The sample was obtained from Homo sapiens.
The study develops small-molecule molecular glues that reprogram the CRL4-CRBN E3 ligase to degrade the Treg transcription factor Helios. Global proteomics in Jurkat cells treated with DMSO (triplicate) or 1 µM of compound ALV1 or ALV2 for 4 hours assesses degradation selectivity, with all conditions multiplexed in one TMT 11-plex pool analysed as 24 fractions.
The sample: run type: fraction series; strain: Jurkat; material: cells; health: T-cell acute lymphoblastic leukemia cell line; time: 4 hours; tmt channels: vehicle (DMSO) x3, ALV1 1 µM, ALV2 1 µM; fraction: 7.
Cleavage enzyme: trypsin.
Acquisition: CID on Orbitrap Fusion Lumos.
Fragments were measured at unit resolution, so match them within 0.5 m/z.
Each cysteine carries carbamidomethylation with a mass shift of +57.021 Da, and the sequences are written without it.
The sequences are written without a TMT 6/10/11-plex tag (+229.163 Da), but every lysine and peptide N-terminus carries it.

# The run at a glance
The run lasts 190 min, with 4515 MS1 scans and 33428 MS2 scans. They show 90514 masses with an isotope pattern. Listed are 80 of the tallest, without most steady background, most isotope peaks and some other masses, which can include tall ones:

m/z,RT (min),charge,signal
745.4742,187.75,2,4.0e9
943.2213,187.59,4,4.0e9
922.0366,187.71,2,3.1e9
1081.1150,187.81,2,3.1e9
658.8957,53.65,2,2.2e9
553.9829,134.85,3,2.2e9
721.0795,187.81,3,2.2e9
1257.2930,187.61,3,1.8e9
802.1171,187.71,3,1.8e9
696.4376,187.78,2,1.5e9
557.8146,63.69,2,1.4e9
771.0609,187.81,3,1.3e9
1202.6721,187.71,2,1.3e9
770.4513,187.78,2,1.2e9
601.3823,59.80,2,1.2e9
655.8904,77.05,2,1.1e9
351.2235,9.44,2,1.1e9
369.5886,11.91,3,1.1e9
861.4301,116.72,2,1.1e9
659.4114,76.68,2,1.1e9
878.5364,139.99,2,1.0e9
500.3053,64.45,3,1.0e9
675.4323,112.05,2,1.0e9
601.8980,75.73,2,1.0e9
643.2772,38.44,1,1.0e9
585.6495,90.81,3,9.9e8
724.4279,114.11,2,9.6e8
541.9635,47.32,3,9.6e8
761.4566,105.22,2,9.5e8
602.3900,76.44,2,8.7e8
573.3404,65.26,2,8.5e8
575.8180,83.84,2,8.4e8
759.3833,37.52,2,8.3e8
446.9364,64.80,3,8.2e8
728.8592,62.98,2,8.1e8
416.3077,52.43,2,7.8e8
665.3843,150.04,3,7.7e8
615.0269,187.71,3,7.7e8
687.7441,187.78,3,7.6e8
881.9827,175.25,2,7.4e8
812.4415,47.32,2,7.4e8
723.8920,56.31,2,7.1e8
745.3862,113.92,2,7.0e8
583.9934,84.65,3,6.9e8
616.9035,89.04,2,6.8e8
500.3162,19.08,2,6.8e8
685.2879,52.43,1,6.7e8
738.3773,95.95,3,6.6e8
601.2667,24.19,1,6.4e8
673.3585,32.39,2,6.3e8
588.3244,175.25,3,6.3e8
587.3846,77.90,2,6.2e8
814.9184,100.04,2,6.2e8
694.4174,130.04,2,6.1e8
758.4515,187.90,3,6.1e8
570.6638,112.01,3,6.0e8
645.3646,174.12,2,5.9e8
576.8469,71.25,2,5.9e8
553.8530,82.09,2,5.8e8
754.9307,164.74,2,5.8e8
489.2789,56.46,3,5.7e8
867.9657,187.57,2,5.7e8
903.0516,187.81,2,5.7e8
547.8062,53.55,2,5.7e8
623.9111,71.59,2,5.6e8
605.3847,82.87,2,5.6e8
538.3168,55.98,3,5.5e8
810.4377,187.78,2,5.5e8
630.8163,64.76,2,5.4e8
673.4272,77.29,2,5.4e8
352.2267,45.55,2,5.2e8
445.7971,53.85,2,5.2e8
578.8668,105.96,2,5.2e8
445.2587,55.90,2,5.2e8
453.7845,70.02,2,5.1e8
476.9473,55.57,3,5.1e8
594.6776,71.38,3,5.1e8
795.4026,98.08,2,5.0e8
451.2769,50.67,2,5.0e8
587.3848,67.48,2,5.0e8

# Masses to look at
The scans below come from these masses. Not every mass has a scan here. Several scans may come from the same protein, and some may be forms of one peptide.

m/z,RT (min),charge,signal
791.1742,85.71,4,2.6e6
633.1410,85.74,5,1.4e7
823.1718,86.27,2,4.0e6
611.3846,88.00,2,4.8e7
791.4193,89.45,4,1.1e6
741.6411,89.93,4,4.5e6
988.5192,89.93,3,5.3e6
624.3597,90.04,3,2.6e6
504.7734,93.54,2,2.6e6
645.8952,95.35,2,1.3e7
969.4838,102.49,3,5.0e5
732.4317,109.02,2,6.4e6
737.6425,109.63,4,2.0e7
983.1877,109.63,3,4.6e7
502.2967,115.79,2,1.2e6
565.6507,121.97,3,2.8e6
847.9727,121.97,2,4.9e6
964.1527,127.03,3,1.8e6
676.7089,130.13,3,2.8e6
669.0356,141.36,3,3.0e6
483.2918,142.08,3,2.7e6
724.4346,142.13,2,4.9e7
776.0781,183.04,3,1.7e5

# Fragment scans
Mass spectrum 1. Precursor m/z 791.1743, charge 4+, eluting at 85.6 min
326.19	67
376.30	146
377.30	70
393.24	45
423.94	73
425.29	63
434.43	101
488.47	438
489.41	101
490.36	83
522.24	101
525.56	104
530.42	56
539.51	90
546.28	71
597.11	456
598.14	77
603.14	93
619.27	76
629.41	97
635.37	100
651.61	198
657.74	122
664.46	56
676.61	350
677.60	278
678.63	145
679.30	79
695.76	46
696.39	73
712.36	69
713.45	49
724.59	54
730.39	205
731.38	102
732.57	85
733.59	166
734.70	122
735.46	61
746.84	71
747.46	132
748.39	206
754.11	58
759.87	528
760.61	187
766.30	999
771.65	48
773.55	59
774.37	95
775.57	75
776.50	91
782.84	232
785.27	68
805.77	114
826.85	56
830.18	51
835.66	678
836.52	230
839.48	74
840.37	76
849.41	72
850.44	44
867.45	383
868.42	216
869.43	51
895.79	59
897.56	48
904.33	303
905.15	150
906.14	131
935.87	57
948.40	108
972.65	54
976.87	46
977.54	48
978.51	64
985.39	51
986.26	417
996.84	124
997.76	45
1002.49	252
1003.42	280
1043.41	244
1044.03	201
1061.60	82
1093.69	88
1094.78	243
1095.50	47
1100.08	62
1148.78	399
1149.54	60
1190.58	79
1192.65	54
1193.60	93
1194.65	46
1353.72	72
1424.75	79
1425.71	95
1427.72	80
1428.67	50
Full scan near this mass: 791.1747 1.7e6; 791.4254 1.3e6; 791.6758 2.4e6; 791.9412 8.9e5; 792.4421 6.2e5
What it could be: {"ENGVTHPIDYHTTDYVDEIKK": "secure"}
Matched peaks: 376.30 [y1+], 434.43 [b6++], 488.47 [y4++], 530.42 [b3+], 539.51 [b8++], 597.11 [b9++], 603.14 [y11+++], 629.41 [b4+], 657.74 [y12+++], 712.36 [b5-H2O+], 730.39 [b5+], 731.38 [b5+ isotope], 733.59 [y2+], 746.84 [b11++], 835.66 [y10++], 849.41 [b6-H2O+], 867.45 [b6+], 868.42 [b6+ isotope], 904.33 [y11++], 1043.41 [y13++], 1192.65 [b9+]

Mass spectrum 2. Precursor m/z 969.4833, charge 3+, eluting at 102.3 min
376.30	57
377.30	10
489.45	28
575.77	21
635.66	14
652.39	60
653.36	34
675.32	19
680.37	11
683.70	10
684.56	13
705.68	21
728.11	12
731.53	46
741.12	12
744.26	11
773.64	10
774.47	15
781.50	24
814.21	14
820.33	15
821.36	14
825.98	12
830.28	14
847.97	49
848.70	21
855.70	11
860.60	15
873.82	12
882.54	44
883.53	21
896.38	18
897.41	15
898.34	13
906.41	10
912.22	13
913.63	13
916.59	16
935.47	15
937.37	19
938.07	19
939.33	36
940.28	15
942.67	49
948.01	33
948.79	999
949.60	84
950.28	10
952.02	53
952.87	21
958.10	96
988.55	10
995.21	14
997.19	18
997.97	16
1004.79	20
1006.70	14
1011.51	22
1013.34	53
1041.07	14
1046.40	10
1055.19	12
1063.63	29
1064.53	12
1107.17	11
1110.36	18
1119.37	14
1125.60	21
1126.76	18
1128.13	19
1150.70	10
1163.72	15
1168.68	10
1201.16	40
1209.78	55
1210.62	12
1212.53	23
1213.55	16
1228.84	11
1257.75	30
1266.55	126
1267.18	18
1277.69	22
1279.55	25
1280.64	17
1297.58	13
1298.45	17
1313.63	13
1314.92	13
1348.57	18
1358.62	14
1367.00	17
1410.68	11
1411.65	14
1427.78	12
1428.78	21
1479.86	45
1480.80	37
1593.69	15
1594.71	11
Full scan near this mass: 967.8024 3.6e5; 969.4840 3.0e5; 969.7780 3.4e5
What it could be: {"VSVM[Oxidation]GTDQSESINTSNETEYLK": "probable"}
Matched peaks: 376.30 [y1+], 377.30 [y1+ isotope], 489.45 [y2+], 652.39 [y3+], 653.36 [y3+ isotope], 731.53 [b12-H2O++], 781.50 [y4+], 847.97 [b14++], 882.54 [y5+], 883.53 [y5+ isotope], 948.79 [b16++], 1011.51 [y6+], 1125.60 [y7+], 1126.76 [y7+ isotope], 1209.78 [b20++], 1212.53 [y8+], 1213.55 [y8+ isotope], 1266.55 [b21++], 1279.55 [b10+], 1280.64 [b10+ isotope], 1479.86 [b12+], 1480.80 [b12+ isotope]

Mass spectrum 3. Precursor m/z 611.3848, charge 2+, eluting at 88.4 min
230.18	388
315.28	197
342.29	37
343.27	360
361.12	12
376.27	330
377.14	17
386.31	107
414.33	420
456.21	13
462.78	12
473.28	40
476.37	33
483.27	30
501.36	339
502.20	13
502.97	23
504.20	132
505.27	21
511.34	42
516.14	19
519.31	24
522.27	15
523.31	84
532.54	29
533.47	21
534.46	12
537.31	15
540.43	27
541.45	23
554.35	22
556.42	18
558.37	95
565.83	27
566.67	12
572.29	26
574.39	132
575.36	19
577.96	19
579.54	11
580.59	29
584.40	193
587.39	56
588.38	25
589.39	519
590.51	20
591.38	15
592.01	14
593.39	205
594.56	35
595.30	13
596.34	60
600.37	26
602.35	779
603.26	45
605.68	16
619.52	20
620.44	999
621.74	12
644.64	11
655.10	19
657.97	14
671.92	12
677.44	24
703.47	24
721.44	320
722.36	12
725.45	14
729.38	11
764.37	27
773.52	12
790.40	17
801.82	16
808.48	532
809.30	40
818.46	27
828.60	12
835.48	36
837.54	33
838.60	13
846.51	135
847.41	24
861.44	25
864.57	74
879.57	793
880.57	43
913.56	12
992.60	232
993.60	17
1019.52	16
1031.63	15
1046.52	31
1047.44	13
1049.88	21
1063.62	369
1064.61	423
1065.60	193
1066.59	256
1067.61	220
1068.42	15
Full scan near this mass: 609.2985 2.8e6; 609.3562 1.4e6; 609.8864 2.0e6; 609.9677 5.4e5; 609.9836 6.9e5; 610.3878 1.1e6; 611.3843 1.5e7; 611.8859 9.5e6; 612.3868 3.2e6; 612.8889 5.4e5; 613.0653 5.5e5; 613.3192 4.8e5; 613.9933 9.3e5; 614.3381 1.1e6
What it could be: {"LASTPFK": "secure"}
Matched peaks: 315.28 [a1+], 343.27 [b1+], 376.27 [y1+], 377.14 [y1+ isotope], 386.31 [a2+], 414.33 [b2+], 473.28 [a3+], 483.27 [b3-H2O+], 501.36 [b3+], 502.20 [b3+ isotope], 523.31 [y2+], 574.39 [a4+], 584.40 [b4-H2O+], 620.44 [y3+], 703.47 [y4-H2O+], 721.44 [y4+], 722.36 [y4+ isotope], 808.48 [y5+], 809.30 [y5+ isotope], 846.51 [b6+], 847.41 [b6+ isotope], 861.44 [y6-H2O+], 879.57 [y6+], 880.57 [y6+ isotope]

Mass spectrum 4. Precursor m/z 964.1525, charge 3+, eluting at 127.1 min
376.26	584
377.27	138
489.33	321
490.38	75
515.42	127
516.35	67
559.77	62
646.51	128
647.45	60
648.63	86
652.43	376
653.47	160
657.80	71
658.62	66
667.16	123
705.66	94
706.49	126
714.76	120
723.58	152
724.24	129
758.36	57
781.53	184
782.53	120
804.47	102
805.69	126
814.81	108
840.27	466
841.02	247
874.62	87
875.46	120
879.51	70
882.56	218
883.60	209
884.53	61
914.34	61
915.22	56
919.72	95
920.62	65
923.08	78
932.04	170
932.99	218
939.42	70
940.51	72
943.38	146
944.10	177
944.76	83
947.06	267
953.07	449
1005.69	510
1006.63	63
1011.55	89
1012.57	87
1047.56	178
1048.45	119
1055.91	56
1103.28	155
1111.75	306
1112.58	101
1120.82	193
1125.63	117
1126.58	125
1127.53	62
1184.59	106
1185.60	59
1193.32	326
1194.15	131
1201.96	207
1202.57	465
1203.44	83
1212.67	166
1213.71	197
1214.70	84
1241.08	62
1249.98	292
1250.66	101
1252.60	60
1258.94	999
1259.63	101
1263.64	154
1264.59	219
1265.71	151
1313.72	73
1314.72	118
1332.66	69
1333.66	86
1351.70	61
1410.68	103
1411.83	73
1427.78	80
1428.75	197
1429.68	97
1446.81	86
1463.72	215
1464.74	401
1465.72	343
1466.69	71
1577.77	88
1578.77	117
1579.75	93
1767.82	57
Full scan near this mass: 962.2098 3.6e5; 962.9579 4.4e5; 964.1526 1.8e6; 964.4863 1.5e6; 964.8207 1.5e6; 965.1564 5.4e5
Against scan 2, the neutral mass is about 15.99 Da lighter. The peaks in common include that scan's y1+, y2+, y3+, y4+, y5+, y6+, y7+ and y8+. Shifted by that mass, divided by the ion's charge: scan 2's b10+ to 1263.64, b12+ to 1463.72, b14++ to 840.27, b16++ to 940.51.
What it could be: {"VSVMGTDQSESINTSNETEYLK": "secure"}
Matched peaks: 376.26 [y1+], 377.27 [y1+ isotope], 489.33 [y2+], 490.38 [y2+ isotope], 515.42 [b3+], 646.51 [b4+], 647.45 [b4+ isotope], 652.43 [y3+], 653.47 [y3+ isotope], 723.58 [b12-H2O++], 781.53 [y4+], 782.53 [y4+ isotope], 804.47 [b6+], 814.81 [y12++], 840.27 [b14++], 874.62 [b15-H2O++], 882.56 [y5+], 940.51 [b16++], 1011.55 [y6+], 1047.56 [b8+], 1048.45 [b8+ isotope], 1125.63 [y7+], 1212.67 [y8+], 1263.64 [b10+], 1313.72 [y9+], 1332.66 [b11-H2O+], 1333.66 [b11-NH3+], 1410.68 [y10-NH3+], 1411.83 [y10-NH3+ isotope], 1427.78 [y10+], 1463.72 [b12+], 1577.77 [b13+]

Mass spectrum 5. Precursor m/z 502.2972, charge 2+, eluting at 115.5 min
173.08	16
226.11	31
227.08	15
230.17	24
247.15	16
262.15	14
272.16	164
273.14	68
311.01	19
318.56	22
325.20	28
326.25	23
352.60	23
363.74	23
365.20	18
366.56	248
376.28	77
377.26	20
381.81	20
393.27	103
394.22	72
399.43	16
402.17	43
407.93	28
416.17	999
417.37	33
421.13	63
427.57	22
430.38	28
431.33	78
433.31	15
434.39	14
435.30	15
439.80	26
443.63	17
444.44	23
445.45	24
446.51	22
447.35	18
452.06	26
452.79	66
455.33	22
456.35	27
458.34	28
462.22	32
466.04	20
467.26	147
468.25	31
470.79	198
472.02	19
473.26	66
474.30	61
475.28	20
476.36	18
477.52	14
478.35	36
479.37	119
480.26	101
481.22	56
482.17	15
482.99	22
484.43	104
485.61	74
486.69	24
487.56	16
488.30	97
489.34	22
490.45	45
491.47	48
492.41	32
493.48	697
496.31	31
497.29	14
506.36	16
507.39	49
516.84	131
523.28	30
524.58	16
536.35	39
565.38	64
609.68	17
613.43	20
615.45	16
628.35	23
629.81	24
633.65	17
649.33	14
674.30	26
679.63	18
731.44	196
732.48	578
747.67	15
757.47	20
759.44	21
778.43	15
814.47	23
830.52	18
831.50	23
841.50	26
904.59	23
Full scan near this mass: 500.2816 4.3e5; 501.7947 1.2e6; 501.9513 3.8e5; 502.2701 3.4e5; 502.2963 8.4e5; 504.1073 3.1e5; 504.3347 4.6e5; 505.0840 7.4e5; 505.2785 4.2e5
What it could be: no reliable match

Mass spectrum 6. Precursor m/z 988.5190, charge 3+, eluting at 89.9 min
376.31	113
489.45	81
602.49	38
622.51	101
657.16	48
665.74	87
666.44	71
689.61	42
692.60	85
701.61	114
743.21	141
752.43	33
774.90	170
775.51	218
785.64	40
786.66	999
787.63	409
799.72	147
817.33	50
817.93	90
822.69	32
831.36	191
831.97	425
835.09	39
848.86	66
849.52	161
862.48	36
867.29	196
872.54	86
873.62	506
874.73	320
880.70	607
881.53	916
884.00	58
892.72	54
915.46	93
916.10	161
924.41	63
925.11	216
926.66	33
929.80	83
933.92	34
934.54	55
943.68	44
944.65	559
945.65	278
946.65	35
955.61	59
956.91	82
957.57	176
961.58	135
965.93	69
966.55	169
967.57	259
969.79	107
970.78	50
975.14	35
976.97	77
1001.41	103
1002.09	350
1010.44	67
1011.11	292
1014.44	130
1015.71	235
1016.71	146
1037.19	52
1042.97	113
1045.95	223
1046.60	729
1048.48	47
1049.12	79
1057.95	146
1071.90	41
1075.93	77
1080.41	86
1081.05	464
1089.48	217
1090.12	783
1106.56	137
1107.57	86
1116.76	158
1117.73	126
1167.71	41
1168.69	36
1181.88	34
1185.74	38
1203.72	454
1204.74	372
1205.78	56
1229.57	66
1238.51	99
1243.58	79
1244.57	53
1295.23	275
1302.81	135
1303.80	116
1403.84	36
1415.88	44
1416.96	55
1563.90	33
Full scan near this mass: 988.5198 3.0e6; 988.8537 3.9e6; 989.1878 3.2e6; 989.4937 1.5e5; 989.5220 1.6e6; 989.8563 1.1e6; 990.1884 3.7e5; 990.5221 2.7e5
What it could be: {"SSSSSSQPEHSAM[Oxidation]LVSTAASPSLIK": "secure"}
Matched peaks: 376.31 [y1+], 489.45 [y2+], 602.49 [y3+], 622.51 [b10++], 689.61 [y4+], 692.60 [b12-H2O++], 701.61 [b12++], 752.43 [b6+], 774.90 [b13++], 786.66 [y5+], 787.63 [y5+ isotope], 817.93 [y14++], 831.36 [b14++], 862.48 [b7-H2O+], 873.62 [y6+], 874.73 [y6+ isotope], 915.46 [b16-H2O++], 924.41 [b16++], 926.66 [y7-H2O+], 929.80 [y16++], 944.65 [y7+], 945.65 [y7+ isotope], 975.14 [b17++], 1010.44 [b18++], 1015.71 [y8+], 1016.71 [y8+ isotope], 1037.19 [b19-H2O++], 1042.97 [y18++], 1045.95 [b19++], 1089.48 [b20++ or b9-NH3+], 1106.56 [b9+], 1107.57 [b9+ isotope], 1116.76 [y9+], 1117.73 [y9+ isotope], 1185.74 [y10-H2O+], 1203.72 [y10+], 1204.74 [y10+ isotope], 1238.51 [b23++], 1243.58 [b10+], 1244.57 [b10+ isotope], 1302.81 [y11+], 1303.80 [y11+ isotope], 1415.88 [y12+]

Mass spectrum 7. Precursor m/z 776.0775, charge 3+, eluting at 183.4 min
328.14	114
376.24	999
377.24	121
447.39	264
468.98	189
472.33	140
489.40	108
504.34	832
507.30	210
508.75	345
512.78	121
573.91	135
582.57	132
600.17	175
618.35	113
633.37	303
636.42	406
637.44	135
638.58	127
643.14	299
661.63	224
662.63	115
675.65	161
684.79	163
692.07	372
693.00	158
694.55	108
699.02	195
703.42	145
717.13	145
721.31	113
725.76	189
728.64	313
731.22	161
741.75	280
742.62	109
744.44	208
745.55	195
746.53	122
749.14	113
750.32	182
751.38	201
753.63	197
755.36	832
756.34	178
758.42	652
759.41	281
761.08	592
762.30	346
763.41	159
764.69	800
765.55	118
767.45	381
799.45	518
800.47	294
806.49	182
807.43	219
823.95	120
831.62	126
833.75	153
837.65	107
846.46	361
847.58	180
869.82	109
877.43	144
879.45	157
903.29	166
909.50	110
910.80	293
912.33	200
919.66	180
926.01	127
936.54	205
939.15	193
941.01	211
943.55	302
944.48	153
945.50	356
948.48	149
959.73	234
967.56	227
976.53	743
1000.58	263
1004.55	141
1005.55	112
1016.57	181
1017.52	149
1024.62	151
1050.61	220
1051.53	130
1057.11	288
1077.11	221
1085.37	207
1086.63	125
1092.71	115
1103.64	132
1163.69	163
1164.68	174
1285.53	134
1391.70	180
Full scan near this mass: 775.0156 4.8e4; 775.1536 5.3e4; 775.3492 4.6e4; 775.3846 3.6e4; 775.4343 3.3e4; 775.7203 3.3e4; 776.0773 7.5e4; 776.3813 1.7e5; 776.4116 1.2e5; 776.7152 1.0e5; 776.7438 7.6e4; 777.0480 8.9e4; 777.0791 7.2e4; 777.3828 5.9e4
What it could be: {"SDALETLGFLNHYQ[Deamidated]MK": "secure"}
Matched peaks: 376.24 [y1+], 377.24 [y1+ isotope], 507.30 [y2+], 508.75 [b8++], 582.57 [b9++ or y7++], 618.35 [y3-H2O+], 636.42 [y3+], 637.44 [y3+ isotope], 764.69 [b12++], 799.45 [y4+], 800.47 [y4+ isotope], 846.46 [b6+], 847.58 [b6+ isotope], 910.80 [b14++], 936.54 [y5+], 1016.57 [b8+], 1017.52 [b8+ isotope], 1050.61 [y6+], 1051.53 [y6+ isotope], 1163.69 [y7+ or b9+]

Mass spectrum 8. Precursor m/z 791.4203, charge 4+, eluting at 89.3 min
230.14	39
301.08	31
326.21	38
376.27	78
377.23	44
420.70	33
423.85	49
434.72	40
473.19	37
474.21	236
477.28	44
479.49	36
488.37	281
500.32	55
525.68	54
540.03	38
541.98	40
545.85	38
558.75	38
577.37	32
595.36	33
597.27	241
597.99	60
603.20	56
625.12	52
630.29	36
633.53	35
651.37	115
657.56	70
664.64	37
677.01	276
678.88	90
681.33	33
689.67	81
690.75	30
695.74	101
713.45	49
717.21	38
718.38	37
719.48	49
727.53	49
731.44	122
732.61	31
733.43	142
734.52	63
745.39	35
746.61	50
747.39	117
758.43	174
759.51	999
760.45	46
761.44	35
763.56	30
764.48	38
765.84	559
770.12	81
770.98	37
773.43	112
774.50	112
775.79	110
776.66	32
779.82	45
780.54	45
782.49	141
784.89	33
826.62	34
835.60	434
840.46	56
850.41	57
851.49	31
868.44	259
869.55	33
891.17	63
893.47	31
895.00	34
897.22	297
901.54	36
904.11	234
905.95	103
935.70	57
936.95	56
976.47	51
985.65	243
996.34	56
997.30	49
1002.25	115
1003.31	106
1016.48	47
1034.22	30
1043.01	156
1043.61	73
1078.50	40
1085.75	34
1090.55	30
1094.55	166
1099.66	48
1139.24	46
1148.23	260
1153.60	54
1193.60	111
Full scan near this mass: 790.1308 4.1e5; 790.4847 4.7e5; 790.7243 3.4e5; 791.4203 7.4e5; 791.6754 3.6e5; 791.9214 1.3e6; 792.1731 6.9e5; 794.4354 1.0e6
Against scan 1, this peptide measures about 0.98 Da heavier. Recurring here: that scan's y1+, y2+, y4++, y10++, y11++ and y13++.
What it could be: {"EN[Deamidated]GVTHPIDYHTTDYVDEIKK": "probable"}
Matched peaks: 376.27 [y1+], 474.21 [b2+], 488.37 [y4++], 597.27 [b9++ or y11-H2O+++], 630.29 [b4+], 677.01 [y7++], 678.88 [b10++], 695.74 [y13+++], 731.44 [b5+], 732.61 [b5+ isotope], 733.43 [y2+], 747.39 [b11++], 765.84 [y15+++], 835.60 [y10++], 850.41 [b6-H2O+], 868.44 [b6+], 869.55 [b6+ isotope], 904.11 [y11++], 905.95 [b14++], 985.65 [y12++], 1043.01 [y13++], 1078.50 [b8+], 1094.55 [b17++], 1099.66 [y14++], 1148.23 [y15++], 1193.60 [b9+]

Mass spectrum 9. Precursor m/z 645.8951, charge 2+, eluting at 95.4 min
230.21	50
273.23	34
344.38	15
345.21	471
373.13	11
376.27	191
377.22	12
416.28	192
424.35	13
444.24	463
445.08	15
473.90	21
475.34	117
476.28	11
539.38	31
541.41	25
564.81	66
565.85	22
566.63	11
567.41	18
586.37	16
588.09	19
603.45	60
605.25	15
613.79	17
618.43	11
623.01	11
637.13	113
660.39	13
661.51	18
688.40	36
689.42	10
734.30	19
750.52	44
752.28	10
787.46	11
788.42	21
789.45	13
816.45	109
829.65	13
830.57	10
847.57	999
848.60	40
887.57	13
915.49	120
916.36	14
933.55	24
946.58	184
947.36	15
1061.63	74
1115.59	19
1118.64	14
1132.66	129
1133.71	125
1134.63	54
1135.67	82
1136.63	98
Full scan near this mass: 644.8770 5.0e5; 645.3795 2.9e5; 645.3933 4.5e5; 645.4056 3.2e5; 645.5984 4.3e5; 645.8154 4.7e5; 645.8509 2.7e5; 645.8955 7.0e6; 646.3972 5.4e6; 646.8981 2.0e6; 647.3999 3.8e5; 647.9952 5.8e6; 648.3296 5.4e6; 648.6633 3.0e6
What it could be: {"DVPFQVK": "secure"}
Matched peaks: 345.21 [b1+], 376.27 [y1+], 377.22 [y1+ isotope], 416.28 [a2+], 444.24 [b2+], 445.08 [b2+ isotope], 473.90 [y6++], 475.34 [y2+], 476.28 [y2+ isotope], 541.41 [b3+], 603.45 [y3+], 637.13 [p-H2O++], 688.40 [b4+], 689.42 [b4+ isotope], 750.52 [y4+], 788.42 [a5+], 816.45 [b5+], 847.57 [y5+], 848.60 [y5+ isotope], 915.49 [b6+], 916.36 [b6+ isotope], 946.58 [y6+]

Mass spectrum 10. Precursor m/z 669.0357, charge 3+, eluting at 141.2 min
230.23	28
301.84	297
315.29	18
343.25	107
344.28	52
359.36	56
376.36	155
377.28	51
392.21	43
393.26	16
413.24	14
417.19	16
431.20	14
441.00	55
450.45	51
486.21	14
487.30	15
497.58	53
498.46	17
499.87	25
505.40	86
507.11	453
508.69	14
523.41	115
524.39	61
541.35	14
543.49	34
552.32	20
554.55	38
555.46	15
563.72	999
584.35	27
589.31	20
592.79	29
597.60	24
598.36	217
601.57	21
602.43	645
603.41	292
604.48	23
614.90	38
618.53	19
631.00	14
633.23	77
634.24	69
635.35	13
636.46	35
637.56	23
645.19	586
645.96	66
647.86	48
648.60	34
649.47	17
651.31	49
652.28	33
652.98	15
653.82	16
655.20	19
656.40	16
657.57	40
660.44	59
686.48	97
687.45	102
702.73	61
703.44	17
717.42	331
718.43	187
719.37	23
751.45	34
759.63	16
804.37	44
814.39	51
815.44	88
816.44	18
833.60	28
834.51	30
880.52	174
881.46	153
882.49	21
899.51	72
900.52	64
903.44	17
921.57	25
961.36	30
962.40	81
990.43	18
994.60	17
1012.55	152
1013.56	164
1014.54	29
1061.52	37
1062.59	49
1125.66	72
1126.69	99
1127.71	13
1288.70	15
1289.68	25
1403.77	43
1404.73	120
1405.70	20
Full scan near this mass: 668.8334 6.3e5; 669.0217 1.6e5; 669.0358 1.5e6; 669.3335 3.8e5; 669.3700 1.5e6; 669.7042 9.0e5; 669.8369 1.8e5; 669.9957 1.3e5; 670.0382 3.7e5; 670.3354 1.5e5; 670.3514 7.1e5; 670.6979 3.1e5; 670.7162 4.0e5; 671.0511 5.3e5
What it could be: {"IPTNDELLYDPEK": "secure"}
Matched peaks: 301.84 [y3++], 343.25 [b1+], 376.36 [y1+], 377.28 [y1+ isotope], 450.45 [b6++], 505.40 [y2+], 507.11 [b7++], 523.41 [b3-H2O+], 563.72 [b8++], 584.35 [y3-H2O+], 602.43 [y3+], 603.41 [y3+ isotope], 645.19 [b9++], 717.42 [y4+], 718.43 [y4+ isotope], 815.44 [b12++], 880.52 [y5+], 899.51 [b6+], 1012.55 [b7+], 1125.66 [b8+], 1288.70 [b9+], 1403.77 [b10+]

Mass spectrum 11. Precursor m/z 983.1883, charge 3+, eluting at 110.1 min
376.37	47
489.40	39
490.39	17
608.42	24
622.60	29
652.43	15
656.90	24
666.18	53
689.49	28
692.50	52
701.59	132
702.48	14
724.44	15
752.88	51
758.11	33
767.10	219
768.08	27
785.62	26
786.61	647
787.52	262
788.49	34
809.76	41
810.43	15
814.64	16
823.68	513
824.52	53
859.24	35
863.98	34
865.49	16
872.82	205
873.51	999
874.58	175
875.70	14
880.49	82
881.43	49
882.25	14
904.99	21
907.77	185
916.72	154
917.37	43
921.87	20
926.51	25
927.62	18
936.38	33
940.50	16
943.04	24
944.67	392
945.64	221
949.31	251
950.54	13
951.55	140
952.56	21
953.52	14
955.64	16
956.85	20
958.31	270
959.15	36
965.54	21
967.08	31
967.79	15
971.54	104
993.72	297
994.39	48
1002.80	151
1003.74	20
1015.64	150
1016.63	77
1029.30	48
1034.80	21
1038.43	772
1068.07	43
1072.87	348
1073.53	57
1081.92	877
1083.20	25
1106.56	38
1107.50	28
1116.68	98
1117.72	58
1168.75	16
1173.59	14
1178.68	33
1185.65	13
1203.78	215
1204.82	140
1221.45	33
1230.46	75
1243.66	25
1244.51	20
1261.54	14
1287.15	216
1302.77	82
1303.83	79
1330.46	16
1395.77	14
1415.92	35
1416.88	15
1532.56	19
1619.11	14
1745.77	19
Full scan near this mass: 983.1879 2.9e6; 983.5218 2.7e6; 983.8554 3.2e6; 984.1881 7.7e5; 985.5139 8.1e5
Against scan 6, this peptide measures about 15.99 Da lighter. Recurring here: that scan's y4+, y5+, y7+, y8+, y9+, y10+, y11+ and y12+. Shifted by that mass, divided by the ion's charge: scan 6's b13++ to 767.10, b14++ to 823.68, b16++ to 916.72, b17++ to 967.08, b18++ to 1002.80.
What it could be: {"SSSSSSQPEHSAMLVSTAASPSLIK": "secure"}
Matched peaks: 489.40 [y2+], 490.39 [y2+ isotope], 689.49 [y4+], 692.50 [b12-H2O++], 701.59 [b12++], 767.10 [b13++], 786.61 [y5+], 787.52 [y5+ isotope], 809.76 [y14++], 823.68 [b14++], 863.98 [b15-H2O++], 872.82 [b15++], 880.49 [b7+], 881.43 [b7+ isotope], 907.77 [b16-H2O++], 916.72 [b16++], 944.67 [y7+], 945.64 [y7+ isotope], 958.31 [b17-H2O++], 967.08 [b17++], 993.72 [b18-H2O++], 1002.80 [b18++], 1015.64 [y8+], 1016.63 [y8+ isotope], 1034.80 [y18++], 1038.43 [b19++], 1081.92 [b20++], 1106.56 [b9+], 1107.50 [b9+ isotope], 1116.68 [y9+], 1117.72 [y9+ isotope], 1203.78 [y10+], 1204.82 [y10+ isotope], 1243.66 [b10+], 1244.51 [b10+ isotope], 1302.77 [y11+], 1303.83 [y11+ isotope], 1415.92 [y12+], 1416.88 [y12+ isotope]

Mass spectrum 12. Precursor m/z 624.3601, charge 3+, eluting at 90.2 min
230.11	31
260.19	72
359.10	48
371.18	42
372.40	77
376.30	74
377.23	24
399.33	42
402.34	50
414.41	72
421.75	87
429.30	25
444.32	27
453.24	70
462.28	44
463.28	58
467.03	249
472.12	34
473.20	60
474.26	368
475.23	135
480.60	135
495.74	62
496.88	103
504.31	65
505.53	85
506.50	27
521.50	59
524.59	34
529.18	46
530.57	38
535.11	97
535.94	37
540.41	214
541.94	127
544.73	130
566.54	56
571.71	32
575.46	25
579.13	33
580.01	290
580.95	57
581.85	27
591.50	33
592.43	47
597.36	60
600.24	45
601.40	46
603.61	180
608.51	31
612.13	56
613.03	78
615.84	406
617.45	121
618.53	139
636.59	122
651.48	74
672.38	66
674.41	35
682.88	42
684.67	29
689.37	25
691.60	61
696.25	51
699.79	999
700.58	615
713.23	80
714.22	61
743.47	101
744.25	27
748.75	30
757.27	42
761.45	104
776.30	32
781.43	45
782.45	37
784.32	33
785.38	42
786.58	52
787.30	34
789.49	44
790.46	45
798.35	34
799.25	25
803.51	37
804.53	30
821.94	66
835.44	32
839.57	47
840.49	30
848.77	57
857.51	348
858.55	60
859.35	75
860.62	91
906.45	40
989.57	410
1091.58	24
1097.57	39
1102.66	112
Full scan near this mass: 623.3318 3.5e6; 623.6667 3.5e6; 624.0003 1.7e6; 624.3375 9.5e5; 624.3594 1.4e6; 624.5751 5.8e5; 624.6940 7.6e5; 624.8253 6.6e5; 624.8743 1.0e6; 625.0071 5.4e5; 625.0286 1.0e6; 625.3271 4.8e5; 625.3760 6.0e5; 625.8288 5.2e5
What it could be: no peptide assigned

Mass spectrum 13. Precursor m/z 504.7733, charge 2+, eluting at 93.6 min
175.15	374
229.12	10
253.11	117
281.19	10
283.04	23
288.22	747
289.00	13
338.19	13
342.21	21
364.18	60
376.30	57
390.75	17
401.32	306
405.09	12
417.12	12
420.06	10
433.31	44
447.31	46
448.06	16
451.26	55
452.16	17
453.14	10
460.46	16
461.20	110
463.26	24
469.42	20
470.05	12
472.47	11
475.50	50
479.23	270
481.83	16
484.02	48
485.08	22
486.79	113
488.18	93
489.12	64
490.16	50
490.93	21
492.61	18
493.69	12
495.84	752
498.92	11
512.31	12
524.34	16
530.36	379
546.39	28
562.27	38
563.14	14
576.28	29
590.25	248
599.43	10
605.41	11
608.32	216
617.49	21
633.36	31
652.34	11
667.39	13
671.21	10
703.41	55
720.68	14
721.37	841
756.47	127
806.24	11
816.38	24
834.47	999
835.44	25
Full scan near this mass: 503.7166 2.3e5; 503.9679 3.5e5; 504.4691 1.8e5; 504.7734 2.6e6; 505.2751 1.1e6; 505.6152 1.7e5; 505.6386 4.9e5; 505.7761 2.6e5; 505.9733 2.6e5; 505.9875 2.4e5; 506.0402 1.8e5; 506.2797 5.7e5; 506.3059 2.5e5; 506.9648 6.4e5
What it could be: unidentified

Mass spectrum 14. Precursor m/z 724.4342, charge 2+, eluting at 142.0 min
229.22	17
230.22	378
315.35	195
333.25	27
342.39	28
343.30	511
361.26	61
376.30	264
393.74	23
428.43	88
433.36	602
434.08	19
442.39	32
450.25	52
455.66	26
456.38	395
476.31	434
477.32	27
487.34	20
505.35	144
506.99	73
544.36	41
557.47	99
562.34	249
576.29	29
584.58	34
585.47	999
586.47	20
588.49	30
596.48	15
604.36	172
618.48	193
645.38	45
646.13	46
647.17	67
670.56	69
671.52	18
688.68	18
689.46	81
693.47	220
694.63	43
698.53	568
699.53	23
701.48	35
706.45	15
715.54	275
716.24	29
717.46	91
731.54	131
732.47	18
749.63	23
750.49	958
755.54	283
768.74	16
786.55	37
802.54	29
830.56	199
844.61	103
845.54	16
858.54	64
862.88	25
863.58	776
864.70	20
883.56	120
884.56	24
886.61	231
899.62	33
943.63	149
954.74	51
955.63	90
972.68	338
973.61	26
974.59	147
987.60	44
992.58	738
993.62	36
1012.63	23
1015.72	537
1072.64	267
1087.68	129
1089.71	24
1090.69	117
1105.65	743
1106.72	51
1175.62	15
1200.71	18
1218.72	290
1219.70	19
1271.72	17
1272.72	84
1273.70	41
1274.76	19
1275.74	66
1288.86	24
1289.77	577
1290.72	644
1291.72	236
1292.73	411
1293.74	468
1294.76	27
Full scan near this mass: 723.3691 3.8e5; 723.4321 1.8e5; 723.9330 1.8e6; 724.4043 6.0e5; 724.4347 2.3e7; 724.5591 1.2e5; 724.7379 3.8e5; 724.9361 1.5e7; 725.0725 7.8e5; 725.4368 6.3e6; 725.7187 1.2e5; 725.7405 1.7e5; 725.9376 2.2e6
What it could be: {"LIELGMEGK": "secure"}
Matched peaks: 315.35 [a1+], 343.30 [b1+], 376.30 [y1+], 428.43 [a2+], 433.36 [y2+], 456.38 [b2+], 557.47 [a3+], 562.34 [y3+], 585.47 [b3+], 586.47 [b3+ isotope], 670.56 [a4+], 693.47 [y4+], 694.63 [y4+ isotope], 698.53 [b4+], 699.53 [b4+ isotope], 715.54 [p-H2O++], 750.49 [y5+], 755.54 [b5+], 858.54 [a6+], 863.58 [y6+], 864.70 [y6+ isotope], 886.61 [b6+], 974.59 [y7-H2O+], 987.60 [a7+], 992.58 [y7+], 993.62 [y7+ isotope], 1015.72 [b7+], 1072.64 [b8+], 1087.68 [y8-H2O+], 1105.65 [y8+], 1106.72 [y8+ isotope]

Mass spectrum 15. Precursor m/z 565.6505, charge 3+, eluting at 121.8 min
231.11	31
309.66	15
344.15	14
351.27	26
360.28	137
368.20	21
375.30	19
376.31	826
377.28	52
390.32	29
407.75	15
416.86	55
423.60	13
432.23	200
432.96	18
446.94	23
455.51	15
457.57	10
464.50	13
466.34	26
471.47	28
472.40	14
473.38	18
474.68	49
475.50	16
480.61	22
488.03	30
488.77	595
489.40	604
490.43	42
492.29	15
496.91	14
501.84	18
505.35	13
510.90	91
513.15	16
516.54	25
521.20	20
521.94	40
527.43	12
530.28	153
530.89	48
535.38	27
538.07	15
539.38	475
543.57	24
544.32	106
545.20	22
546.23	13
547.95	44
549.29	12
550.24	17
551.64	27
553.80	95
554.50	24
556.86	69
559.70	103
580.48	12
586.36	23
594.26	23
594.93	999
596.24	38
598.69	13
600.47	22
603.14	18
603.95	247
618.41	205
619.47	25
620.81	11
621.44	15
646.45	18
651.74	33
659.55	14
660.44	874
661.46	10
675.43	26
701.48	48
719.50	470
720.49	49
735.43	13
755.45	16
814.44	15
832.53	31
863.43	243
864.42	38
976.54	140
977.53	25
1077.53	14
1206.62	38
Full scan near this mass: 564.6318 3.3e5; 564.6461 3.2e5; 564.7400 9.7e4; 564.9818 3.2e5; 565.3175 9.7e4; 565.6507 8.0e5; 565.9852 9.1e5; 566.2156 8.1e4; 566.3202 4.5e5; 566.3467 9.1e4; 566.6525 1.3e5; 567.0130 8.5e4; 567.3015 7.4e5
What it could be: {"DFENQITELK": "secure"}
Matched peaks: 360.28 [y4++], 376.31 [y1+], 377.28 [y1+ isotope], 416.86 [y5++], 432.23 [b5++], 471.47 [y2-H2O+], 488.77 [b6++], 489.40 [y2+], 490.43 [y2+ isotope], 530.28 [b7-H2O++], 539.38 [b7++], 559.70 [p-H2O+++], 594.93 [b8-H2O++], 600.47 [y3-H2O+], 603.95 [b8++], 618.41 [y3+], 619.47 [y3+ isotope], 660.44 [b9++], 701.48 [y4-H2O+], 719.50 [y4+], 720.49 [y4+ isotope], 832.53 [y5+], 863.43 [b5+], 864.42 [b5+ isotope], 976.54 [b6+], 977.53 [b6+ isotope], 1206.62 [b8+]

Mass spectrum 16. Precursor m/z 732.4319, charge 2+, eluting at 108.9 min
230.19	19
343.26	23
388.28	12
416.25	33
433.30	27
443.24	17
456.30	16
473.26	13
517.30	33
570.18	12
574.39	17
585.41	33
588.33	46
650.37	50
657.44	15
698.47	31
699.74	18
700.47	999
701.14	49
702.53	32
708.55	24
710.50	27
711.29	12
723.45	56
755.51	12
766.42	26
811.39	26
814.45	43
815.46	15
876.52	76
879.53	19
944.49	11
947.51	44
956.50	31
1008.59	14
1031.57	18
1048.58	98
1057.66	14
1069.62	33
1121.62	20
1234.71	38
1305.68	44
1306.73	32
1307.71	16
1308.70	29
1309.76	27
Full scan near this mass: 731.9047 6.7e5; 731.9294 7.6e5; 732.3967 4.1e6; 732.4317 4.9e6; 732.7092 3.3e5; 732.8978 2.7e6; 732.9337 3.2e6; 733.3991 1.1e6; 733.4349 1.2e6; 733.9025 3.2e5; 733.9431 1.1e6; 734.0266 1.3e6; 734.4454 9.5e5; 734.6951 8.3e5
Relative to scan 14, this peptide measures about 16.00 Da heavier. Shared peaks include scan 14's b1+, b3+, b4+, b5+ and y2+. Shifted by that mass: scan 14's b7+ to 1031.57, y5+ to 766.42.
What it could be: {"LIELGM[Oxidation]EGK": "probable"}
Matched peaks: 343.26 [b1+], 416.25 [y2-NH3+], 433.30 [y2+], 585.41 [b3+], 698.47 [b4+], 723.45 [p-H2O++], 755.51 [b5+], 766.42 [y5+], 1031.57 [b7+]

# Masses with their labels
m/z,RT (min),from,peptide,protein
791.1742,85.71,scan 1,ENGVTHPIDYHTTDYVDEIKK,VAT1
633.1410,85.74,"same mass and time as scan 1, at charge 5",ENGVTHPIDYHTTDYVDEIKK,VAT1
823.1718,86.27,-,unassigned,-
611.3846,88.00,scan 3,LASTPFK,TMPO
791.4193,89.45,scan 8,EN[Deamidated]GVTHPIDYHTTDYVDEIKK,VAT1
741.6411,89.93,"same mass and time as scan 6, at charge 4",SSSSSSQPEHSAM[Oxidation]LVSTAASPSLIK,TMPO
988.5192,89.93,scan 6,SSSSSSQPEHSAM[Oxidation]LVSTAASPSLIK,TMPO
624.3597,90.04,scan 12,unassigned,-
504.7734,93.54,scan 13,unassigned,-
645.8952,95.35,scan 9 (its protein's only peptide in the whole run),DVPFQVK,ZNF451 (rests on one peptide)
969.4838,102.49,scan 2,VSVM[Oxidation]GTDQSESINTSNETEYLK,CDK5RAP2
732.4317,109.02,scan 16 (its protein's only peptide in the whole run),LIELGM[Oxidation]EGK,ERAP2 (rests on one peptide)
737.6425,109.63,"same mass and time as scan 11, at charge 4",SSSSSSQPEHSAMLVSTAASPSLIK,TMPO
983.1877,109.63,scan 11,SSSSSSQPEHSAMLVSTAASPSLIK,TMPO
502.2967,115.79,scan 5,unassigned,-
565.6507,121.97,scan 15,DFENQITELK,CDK5RAP2
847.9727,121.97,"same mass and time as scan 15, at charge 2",DFENQITELK,CDK5RAP2
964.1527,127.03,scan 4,VSVMGTDQSESINTSNETEYLK,CDK5RAP2
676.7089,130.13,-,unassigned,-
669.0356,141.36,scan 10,IPTNDELLYDPEK,EAPP
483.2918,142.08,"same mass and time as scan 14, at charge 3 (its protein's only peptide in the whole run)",LIELGMEGK,ERAP2 (rests on one peptide)
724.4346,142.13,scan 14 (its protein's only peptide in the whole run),LIELGMEGK,ERAP2 (rests on one peptide)
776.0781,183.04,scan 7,SDALETLGFLNHYQ[Deamidated]MK,HNRNPL

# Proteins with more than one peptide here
- Scans 2, 4 and 15: 2 peptides of CDK5 regulatory subunit-associated protein 2 (CDK5RAP2, Q96SN8). These scans cover residues 62-71 and 1092-1113 of its 1893 residues.
- Scans 3, 6 and 11: 2 peptides of Lamina-associated polypeptide 2, isoform alpha (TMPO, P42166). These scans cover residues 291-315 and 668-674 of its 694 residues.